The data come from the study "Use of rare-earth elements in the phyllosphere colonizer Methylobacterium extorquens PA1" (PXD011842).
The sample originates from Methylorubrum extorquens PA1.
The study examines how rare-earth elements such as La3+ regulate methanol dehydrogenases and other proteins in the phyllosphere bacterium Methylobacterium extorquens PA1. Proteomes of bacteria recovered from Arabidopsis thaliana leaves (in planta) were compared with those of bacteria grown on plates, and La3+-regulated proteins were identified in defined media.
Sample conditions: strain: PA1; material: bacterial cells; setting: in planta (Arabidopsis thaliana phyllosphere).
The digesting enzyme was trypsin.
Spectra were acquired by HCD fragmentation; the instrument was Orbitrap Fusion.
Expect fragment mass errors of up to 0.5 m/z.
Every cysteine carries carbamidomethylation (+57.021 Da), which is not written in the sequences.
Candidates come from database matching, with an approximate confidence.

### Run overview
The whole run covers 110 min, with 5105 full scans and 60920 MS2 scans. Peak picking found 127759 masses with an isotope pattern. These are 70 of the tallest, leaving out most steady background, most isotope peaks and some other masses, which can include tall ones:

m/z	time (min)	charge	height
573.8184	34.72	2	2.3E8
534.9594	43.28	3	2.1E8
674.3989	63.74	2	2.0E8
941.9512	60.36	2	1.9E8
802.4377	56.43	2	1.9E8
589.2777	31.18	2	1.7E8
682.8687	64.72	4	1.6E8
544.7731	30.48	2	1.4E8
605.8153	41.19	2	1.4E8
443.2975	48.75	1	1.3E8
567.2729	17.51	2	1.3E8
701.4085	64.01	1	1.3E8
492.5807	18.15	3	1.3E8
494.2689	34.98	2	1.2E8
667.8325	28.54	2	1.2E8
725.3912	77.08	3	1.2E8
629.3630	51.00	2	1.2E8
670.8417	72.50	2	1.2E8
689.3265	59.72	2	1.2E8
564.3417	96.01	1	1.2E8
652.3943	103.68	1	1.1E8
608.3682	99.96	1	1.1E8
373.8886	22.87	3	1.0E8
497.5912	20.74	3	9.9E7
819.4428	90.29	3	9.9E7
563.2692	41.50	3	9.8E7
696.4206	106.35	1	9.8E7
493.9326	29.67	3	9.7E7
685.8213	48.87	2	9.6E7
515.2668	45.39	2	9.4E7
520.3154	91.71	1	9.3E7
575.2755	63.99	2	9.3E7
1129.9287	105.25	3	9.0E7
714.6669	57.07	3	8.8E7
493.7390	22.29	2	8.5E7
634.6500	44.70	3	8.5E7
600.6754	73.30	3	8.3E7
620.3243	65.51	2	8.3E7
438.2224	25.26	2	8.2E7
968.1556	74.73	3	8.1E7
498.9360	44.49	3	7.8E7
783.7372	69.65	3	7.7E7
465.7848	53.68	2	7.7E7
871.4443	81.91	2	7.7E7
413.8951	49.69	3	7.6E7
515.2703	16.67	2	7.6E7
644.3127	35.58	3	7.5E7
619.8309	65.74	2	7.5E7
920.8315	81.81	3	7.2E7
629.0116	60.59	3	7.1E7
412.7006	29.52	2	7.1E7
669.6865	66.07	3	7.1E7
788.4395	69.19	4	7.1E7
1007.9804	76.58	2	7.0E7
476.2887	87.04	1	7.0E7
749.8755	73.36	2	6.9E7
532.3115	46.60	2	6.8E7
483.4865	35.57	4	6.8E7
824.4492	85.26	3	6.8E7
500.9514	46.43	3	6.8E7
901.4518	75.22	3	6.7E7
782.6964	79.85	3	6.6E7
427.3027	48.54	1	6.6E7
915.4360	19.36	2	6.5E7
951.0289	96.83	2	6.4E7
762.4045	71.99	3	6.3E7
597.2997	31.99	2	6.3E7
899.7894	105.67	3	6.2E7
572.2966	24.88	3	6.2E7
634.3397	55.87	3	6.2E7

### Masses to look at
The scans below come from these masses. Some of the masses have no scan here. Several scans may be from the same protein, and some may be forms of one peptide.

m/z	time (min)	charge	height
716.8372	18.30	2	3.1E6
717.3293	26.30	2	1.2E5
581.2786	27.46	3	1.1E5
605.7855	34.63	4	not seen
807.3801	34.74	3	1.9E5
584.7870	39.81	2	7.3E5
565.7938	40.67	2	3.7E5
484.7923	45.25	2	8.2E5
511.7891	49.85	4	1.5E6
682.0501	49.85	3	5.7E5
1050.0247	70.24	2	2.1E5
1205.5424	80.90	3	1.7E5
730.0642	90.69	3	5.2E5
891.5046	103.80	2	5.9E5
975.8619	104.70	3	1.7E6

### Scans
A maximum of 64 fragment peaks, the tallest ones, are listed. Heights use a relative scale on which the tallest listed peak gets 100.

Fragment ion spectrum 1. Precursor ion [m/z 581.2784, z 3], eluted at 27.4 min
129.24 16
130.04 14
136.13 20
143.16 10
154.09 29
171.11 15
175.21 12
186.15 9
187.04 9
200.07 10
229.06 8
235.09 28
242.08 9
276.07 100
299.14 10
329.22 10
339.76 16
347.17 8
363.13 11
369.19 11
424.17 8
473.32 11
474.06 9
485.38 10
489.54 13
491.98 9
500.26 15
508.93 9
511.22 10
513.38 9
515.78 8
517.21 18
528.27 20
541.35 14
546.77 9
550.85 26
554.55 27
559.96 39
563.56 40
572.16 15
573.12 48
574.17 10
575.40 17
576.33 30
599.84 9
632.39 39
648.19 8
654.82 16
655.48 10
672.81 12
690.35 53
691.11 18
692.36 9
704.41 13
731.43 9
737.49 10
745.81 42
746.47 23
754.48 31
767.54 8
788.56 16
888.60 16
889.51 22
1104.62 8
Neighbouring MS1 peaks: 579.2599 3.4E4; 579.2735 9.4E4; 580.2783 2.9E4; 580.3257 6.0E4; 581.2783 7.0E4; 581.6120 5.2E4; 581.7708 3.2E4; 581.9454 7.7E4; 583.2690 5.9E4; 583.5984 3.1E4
Peak identities:
- 276.07: y2
- 690.35: y12 2+
- 573.12: y10 2+
- 754.48: y13 2+
- 576.33: y5
- 235.09: b2
- 136.13: immonium Y
- 339.76: y9 3+
- 654.82: y11 2+
- 888.60: y8
- 704.41: y6
- 175.21: y1
- 363.13: b3
- 508.93: y9 2+
Possible sequences: {"SM[Oxidation]QAYEQALKGQDTR": "99%"}

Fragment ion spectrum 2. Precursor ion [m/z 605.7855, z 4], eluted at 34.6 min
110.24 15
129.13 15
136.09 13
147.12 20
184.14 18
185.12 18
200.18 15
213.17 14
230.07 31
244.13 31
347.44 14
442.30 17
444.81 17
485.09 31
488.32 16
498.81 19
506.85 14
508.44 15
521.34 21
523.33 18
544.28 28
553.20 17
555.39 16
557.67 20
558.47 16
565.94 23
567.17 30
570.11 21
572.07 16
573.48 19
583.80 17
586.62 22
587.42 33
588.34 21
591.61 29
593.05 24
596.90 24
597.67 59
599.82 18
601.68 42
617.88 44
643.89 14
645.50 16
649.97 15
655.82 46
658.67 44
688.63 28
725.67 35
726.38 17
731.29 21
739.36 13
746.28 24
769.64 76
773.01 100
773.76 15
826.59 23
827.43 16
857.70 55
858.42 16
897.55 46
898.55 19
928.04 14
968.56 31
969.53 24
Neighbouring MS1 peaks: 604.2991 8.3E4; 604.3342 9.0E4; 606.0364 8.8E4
Peak identities:
- 769.64: y22 3+
- 857.70: y17 2+
- 897.55: y9
- 658.67: b12 2+
- 617.88: y18 3+
- 601.68: prec-H2O 4+
- 968.56: y10
- 230.07: b2
- 485.09: b13 3+ or y10 2+
- 567.17: y5
- 688.63: y20 3+
- 969.53: y10 13C
- 826.59: y8
- 731.29: y15 2+ or y21 3+
- 147.12: y1
- 898.55: y9 13C
- 553.20: y11 2+ or b5-NH3
- 645.50: y13 2+
- 827.43: y8 13C
- 488.32: y15 3+
- 110.24: immonium H
- 129.13: y1-H2O
- 213.17: b2-NH3
- 347.44: y3
- 136.09: immonium Y
- 739.36: y7
Possible sequences: {"NDQVLHHDGDLAHAASGDGYTVK": "99%"}

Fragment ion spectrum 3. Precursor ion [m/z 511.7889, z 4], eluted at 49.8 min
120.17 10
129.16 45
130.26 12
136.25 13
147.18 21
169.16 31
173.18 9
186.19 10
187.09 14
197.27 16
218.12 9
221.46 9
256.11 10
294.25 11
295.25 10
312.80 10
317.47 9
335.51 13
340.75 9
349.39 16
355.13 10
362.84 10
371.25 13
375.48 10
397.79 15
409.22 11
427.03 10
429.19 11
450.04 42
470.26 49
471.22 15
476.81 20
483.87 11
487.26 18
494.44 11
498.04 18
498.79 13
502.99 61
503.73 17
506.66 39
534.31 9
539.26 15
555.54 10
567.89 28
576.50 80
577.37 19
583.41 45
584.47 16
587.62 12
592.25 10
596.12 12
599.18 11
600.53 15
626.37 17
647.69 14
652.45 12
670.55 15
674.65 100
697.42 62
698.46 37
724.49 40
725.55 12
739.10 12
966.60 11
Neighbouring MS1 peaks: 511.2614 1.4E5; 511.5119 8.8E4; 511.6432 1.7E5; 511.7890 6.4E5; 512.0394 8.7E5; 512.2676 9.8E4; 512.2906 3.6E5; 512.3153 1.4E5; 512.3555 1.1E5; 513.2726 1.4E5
Peak identities:
- 674.65: y12 2+
- 576.50: y10 2+
- 697.42: b6
- 470.26: b4
- 583.41: b5
- 450.04: y12 3+
- 724.49: y6
- 147.18: y1
- 349.39: b6 2+
- 584.47: b5 13C
- 397.79: b7 2+
- 471.22: b4 13C
- 136.25: immonium Y
- 371.25: b3
- 725.55: y6 13C
- 483.87: y8 2+
- 294.25: y2
- 966.60: y8
- 120.17: immonium F
- 186.19: b3 2+
- 427.03: y7 2+
- 362.84: y6 2+
Possible sequences: {"VRDVLNPVGQNKPGLYFK": "99%"}

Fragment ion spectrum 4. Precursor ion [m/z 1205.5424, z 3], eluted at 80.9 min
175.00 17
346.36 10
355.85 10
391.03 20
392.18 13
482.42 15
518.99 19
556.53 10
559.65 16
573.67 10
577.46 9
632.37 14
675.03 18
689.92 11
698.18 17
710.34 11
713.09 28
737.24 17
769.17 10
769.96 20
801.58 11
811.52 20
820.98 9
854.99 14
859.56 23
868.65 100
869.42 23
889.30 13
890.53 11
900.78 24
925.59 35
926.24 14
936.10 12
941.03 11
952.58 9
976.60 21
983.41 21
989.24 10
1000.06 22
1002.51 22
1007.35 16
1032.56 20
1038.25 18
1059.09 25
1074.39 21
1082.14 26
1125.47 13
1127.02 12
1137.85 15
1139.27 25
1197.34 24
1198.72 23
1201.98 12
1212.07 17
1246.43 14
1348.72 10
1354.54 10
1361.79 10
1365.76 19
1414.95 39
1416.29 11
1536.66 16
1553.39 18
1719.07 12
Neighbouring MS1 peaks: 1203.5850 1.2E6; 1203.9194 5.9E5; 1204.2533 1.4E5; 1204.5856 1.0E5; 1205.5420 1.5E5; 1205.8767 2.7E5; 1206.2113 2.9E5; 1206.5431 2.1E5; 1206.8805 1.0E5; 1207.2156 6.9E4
Peak identities: -
Possible sequences: no confident match

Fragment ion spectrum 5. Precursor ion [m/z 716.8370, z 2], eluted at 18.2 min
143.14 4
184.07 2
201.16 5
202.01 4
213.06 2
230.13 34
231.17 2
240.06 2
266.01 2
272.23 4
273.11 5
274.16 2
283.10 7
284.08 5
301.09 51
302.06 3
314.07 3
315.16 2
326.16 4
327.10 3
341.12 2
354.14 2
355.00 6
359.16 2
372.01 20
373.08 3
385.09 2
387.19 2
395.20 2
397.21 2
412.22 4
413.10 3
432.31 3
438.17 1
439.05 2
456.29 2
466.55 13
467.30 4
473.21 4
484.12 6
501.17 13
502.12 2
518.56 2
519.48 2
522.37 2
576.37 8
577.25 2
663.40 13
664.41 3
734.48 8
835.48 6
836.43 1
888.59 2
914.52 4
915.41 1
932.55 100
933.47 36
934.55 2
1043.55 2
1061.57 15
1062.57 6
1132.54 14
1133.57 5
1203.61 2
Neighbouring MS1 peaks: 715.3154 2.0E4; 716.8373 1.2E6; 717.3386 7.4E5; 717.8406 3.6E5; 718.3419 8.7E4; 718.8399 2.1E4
Peak identities:
- 932.55: y10
- 301.09: b3
- 933.47: y10 13C
- 230.13: b2
- 372.01: b4
- 1061.57: y11
- 1132.54: y12
- 663.40: y7
- 466.55: y10 2+
- 501.17: b5
- 576.37: y6
- 734.48: y8
- 283.10: b3-H2O
- 484.12: b5-NH3
- 835.48: y9
- 1062.57: y11 13C
- 273.11: a3
- 1133.57: y12 13C
- 473.21: a5
- 432.31: y4
- 373.08: b4 13C
- 664.41: y7 13C
- 1043.55: y11-H2O
- 213.06: b2-NH3
- 354.14: b4-H2O
- 502.12: b5 13C
- 577.25: y6 13C
- 836.43: y9 13C
Possible sequences: {"NDAAEPTASGSGTVR": "99%"}

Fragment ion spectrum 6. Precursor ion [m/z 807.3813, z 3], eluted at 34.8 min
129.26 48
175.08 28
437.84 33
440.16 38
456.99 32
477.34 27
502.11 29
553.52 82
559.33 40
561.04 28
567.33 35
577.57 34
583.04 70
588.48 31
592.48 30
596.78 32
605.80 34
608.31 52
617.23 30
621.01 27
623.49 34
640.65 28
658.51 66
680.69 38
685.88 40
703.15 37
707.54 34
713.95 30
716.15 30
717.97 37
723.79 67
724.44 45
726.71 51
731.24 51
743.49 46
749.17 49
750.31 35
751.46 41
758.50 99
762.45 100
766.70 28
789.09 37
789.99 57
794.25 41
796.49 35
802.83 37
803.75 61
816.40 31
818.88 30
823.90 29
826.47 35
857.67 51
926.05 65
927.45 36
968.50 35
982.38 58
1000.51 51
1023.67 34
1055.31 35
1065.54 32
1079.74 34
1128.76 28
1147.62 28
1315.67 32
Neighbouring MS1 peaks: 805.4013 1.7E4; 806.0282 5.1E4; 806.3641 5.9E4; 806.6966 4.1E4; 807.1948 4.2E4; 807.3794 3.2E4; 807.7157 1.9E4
The same neutral mass as scan 2, at another charge and at about the same time. Recurring here: that scan's b12 2+, y5, y8, y10 and y17 2+.
Peak identities:
- 762.45: b14 2+
- 553.52: y11 2+
- 658.51: b12 2+
- 926.05: y18 2+
- 982.38: y19 2+
- 857.67: y17 2+
- 726.71: b13 2+
- 731.24: y15 2+ or y21 3+
- 703.15: y14 2+
- 789.09: y16 2+
- 927.45: b18 2+
- 968.50: y10
- 826.47: y8
- 567.33: y5
- 707.54: b6
- 1315.67: b12
- 1128.76: b22-H2O 2+
Possible sequences: {"NDQVLHHDGDLAHAASGDGYTVK": "99%"}

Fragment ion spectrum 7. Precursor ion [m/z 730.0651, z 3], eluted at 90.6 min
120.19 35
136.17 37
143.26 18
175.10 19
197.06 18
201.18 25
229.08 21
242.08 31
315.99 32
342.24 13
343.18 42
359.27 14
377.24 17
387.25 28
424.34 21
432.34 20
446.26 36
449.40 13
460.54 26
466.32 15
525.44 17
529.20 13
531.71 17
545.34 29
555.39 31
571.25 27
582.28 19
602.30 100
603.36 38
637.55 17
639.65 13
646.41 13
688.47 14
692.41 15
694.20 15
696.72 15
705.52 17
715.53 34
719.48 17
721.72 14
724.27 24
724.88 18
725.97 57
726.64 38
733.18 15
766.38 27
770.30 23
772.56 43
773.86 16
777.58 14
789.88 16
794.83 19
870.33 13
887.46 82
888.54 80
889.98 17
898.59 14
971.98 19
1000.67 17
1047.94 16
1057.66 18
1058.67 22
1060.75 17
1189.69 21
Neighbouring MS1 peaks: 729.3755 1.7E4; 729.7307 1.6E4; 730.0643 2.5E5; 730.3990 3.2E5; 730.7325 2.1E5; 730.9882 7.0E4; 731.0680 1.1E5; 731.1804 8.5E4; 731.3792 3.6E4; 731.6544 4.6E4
Peak identities: -
Possible sequences: no confident match

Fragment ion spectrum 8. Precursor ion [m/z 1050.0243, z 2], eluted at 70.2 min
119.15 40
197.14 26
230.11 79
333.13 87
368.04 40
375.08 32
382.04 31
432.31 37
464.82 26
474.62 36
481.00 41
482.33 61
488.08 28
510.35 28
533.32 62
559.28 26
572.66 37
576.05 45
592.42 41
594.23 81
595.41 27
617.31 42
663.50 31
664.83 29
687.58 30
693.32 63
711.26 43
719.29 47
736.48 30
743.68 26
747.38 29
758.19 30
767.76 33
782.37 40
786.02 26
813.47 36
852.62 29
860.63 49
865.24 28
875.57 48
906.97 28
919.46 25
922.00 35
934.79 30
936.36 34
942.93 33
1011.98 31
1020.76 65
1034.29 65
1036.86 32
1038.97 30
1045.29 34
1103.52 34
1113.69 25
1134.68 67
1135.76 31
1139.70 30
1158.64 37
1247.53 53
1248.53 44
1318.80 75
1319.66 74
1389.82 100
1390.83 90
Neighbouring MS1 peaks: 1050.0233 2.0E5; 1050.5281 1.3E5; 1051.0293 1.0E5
Peak identities:
- 1318.80: y14
- 1319.66: y14 13C
- 432.31: y4
- 375.08: y3
- 382.04: b3
- 663.50: y7
- 510.35: b5
- 559.28: y6-NH3
- 786.02: y16-H2O 2+
Possible sequences: {"RPQGARNDAAEPTASGSGTVR selected as M+1": "60%"}

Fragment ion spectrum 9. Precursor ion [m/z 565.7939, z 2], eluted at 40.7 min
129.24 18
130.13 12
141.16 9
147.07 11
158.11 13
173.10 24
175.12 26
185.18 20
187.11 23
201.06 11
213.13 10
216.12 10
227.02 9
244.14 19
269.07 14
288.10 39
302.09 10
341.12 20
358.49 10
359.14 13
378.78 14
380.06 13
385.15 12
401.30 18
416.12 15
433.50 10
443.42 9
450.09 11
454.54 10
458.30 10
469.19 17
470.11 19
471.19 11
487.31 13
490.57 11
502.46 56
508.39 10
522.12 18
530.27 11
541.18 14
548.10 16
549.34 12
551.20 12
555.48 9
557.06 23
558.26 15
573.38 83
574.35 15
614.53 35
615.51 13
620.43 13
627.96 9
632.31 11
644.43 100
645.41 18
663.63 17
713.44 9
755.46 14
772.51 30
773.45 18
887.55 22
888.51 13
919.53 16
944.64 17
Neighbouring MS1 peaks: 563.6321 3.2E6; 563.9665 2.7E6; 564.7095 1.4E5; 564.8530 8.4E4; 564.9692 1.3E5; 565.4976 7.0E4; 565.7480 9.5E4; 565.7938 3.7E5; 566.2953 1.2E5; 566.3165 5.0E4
Peak identities:
- 644.43: y6
- 573.38: y5
- 502.46: y4
- 288.10: y2
- 772.51: y7
- 175.12: y1
- 557.06: prec-H2O 2+
- 187.11: b2
- 887.55: y8
- 341.12: b4-H2O
- 244.14: b3
- 645.41: y6 13C
- 401.30: y3
- 773.45: y7 13C
- 944.64: y9
- 469.19: b5-H2O
- 574.35: y5 13C
- 541.18: b6-NH3
- 755.46: y7-NH3
- 359.14: b4
- 487.31: b5
- 888.51: y8 13C
- 158.11: y1-NH3
- 530.27: y10 2+ or a6
- 216.12: a3
- 227.02: b3-NH3
Possible sequences: {"AN[Deamidated]GDQAATLIR": "98%"}

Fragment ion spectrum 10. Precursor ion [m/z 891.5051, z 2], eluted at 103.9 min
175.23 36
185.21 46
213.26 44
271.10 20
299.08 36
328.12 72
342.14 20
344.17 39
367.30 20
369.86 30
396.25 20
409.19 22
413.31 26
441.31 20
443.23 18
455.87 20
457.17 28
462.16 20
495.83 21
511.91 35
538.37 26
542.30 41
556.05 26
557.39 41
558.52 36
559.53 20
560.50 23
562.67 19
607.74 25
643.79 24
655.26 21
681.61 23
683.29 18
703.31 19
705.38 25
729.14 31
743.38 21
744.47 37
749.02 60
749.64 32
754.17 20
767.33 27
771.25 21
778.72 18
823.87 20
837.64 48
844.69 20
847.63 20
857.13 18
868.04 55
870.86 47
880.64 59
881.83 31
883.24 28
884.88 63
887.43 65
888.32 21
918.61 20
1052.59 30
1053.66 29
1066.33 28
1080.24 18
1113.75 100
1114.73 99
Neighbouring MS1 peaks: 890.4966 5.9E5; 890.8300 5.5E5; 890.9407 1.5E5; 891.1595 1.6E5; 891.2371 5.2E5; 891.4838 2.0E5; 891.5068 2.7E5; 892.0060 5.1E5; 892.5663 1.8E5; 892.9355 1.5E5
Peak identities:
- 1113.75: y10
- 328.12: b3
- 185.21: a2
- 213.26: b2
- 557.39: y10 2+ or y5-H2O
- 175.23: y1
- 538.37: b5-H2O
- 413.31: a4
- 847.63: b8-H2O
- 441.31: b4
- 462.16: y4
Possible sequences: {"VLDLDLPVQTLLTADR": "90%"}

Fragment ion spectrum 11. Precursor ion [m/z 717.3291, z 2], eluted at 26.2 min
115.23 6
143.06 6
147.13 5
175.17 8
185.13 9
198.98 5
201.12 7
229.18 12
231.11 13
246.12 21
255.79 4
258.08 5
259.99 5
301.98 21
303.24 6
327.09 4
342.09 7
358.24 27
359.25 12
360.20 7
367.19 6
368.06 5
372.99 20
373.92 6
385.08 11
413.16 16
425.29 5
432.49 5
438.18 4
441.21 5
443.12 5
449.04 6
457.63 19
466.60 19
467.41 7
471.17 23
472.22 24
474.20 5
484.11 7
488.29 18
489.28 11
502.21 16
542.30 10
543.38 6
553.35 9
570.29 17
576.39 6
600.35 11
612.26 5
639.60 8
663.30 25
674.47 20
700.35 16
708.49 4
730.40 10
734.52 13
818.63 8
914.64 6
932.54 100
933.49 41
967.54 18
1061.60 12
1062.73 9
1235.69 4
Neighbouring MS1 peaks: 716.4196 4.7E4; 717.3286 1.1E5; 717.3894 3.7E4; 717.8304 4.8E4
Relative to scan 5, the neutral mass is about 0.98 Da heavier. Shared peaks include scan 5's y4, y6, y7, y8, y10 and y11.
Peak identities:
- 932.54: y10
- 933.49: y10 13C
- 358.24: y3-NH3
- 663.30: y7
- 502.21: b5
- 700.35: b7
- 231.11: b2
- 734.52: y8
- 1061.60: y11
- 1062.73: y11 13C
- 175.17: y1
- 484.11: b5-H2O
- 576.39: y6
- 914.64: y10-H2O
- 432.49: y4
- 474.20: a5
- 708.49: prec-H2O 2+
Possible sequences: {"N[Deamidated]DAAEPTASGSGTVR": "98%"}

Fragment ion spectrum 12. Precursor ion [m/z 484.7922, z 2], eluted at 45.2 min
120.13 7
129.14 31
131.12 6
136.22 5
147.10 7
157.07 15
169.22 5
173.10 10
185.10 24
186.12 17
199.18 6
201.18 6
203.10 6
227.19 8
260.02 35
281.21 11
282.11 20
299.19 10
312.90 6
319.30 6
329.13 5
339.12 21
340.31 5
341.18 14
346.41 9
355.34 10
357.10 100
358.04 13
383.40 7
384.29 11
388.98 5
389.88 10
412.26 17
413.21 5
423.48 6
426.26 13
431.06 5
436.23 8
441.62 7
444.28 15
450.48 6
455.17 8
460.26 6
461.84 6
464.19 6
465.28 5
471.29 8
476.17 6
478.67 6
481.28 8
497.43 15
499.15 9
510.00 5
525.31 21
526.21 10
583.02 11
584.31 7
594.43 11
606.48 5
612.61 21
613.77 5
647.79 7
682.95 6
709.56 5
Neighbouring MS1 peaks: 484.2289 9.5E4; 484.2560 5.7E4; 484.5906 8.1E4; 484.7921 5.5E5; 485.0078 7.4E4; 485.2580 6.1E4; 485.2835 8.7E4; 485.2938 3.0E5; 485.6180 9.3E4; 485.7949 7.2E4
Peak identities:
- 357.10: y4
- 260.02: y3
- 525.31: b5
- 339.12: y4-H2O
- 282.11: b3-NH3
- 412.26: b4
- 186.12: b2
- 444.28: y5
- 358.04: y4 13C
- 594.43: b6-H2O
- 384.29: a4
- 281.21: b3-H2O
- 355.34: b7 2+
- 299.19: b3
- 709.56: b7
- 413.21: b4 13C
Possible sequences: {"GKLILSPPSG": "99%"}

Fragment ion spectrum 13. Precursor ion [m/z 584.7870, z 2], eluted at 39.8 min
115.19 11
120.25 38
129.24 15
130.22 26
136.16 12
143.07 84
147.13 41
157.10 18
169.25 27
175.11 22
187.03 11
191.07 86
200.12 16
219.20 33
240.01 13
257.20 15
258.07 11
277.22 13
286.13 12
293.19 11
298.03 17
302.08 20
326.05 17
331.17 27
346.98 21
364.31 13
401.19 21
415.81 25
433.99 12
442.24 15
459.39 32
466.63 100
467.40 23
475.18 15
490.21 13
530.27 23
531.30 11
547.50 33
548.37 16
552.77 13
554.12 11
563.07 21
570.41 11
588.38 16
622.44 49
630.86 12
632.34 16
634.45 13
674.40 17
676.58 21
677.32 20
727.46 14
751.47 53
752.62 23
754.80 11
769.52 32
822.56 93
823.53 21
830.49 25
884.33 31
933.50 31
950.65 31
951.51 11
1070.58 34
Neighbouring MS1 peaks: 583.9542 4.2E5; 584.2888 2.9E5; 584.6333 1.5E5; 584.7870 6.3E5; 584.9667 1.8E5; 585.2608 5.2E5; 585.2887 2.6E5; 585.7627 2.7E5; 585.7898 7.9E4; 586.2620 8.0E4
Peak identities:
- 822.56: y7
- 191.07: a2
- 751.47: y6
- 147.13: y1
- 219.20: b2
- 459.39: y4
- 950.65: y8
- 331.17: y3
- 752.62: y6 13C
- 823.53: y7 13C
- 401.19: b4-NH3
- 588.38: y5
- 129.24: y1-H2O
- 136.16: immonium Y
- 951.51: y8 13C
- 570.41: y5-H2O
Possible sequences: {"SMQAYEQALK": "99%"}

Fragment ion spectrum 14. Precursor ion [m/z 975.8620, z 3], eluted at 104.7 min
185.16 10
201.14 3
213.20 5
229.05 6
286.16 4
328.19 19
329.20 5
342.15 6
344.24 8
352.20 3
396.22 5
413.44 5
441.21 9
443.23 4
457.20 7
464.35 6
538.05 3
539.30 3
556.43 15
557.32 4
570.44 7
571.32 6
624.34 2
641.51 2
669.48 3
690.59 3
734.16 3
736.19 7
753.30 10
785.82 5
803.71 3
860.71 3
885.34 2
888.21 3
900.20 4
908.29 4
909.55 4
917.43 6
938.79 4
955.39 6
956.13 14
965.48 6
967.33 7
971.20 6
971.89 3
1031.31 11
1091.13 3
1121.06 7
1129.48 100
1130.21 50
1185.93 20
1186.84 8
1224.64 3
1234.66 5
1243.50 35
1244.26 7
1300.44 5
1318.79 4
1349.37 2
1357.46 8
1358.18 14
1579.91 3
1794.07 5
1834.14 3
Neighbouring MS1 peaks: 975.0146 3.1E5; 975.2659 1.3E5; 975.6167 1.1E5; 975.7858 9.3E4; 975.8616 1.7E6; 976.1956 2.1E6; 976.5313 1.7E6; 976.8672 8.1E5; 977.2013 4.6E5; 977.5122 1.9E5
Relative to scan 10, this peptide measures about 1143.57 Da heavier. Recurring here: that scan's b2, b3 and b4. Shifted by that mass: scan 10's y1 to 1318.79 (y11 here).
Peak identities:
- 1129.48: y20 2+
- 1243.50: y22 2+
- 1185.93: y21 2+
- 328.19: b3
- 556.43: b5
- 1031.31: y18 2+
- 185.16: a2
- 753.30: y13 2+ or y20 3+
- 441.21: b4
- 1357.46: y24 2+
- 967.33: y17 2+
- 464.35: y4
- 213.20: b2
- 1318.79: y11
- 557.32: b5 13C
- 803.71: y14 2+
- 669.48: b6
Possible sequences: {"VLDLDLPVQTLLTADRQNLEVDAFAR": "90%"}

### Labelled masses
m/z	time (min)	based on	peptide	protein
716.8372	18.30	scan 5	NDAAEPTASGSGTVR	Protein HflC (A0A1S1P5Q4)
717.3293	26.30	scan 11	N[Deamidated]DAAEPTASGSGTVR	Protein HflC (A0A1S1P5Q4)
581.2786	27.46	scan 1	SM[Oxidation]QAYEQALKGQDTR	Protein HflC (A0A1S1P5Q4)
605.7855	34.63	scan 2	NDQVLHHDGDLAHAASGDGYTVK	Anaerobic typically selenocysteine-containing protein (A0A1S1P9Q5)
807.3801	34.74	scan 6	NDQVLHHDGDLAHAASGDGYTVK	Anaerobic typically selenocysteine-containing protein (A0A1S1P9Q5)
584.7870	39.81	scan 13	SMQAYEQALK	Protein HflC (A0A1S1P5Q4)
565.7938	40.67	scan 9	AN[Deamidated]GDQAATLIR	Protein HflC (A0A1S1P5Q4)
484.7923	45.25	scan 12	GKLILSPPSG	Anaerobic typically selenocysteine-containing protein (A0A1S1P9Q5)
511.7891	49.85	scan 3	VRDVLNPVGQNKPGLYFK	Protein HflC (A0A1S1P5Q4)
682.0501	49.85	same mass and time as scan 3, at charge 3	VRDVLNPVGQNKPGLYFK	Protein HflC (A0A1S1P5Q4)
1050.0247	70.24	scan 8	RPQGARNDAAEPTASGSGTVR selected as M+1 (uncertain)	Protein HflC (A0A1S1P5Q4), if the peptide is right
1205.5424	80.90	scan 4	unknown	-
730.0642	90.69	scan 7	unknown	-
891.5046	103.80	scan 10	VLDLDLPVQTLLTADR	Protein HflC (A0A1S1P5Q4)
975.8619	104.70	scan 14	VLDLDLPVQTLLTADRQNLEVDAFAR	Protein HflC (A0A1S1P5Q4)

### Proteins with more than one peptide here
- Scans 1, 3, 5, 9, 10, 11, 13 and 14: 7 peptides of Protein HflC (BK022_00530, A0A1S1P5Q4, Methylorubrum extorquens). These scans cover residues 42-59, 73-98, 203-213, 262-276 and 302-316 of its 316 residues. Scan 8 may belong here too.
- Scans 2, 6 and 12: 2 peptides of Anaerobic typically selenocysteine-containing protein (BK022_10520, A0A1S1P9Q5, Methylorubrum extorquens). These scans cover residues 86-108 and 141-150 of its 150 residues.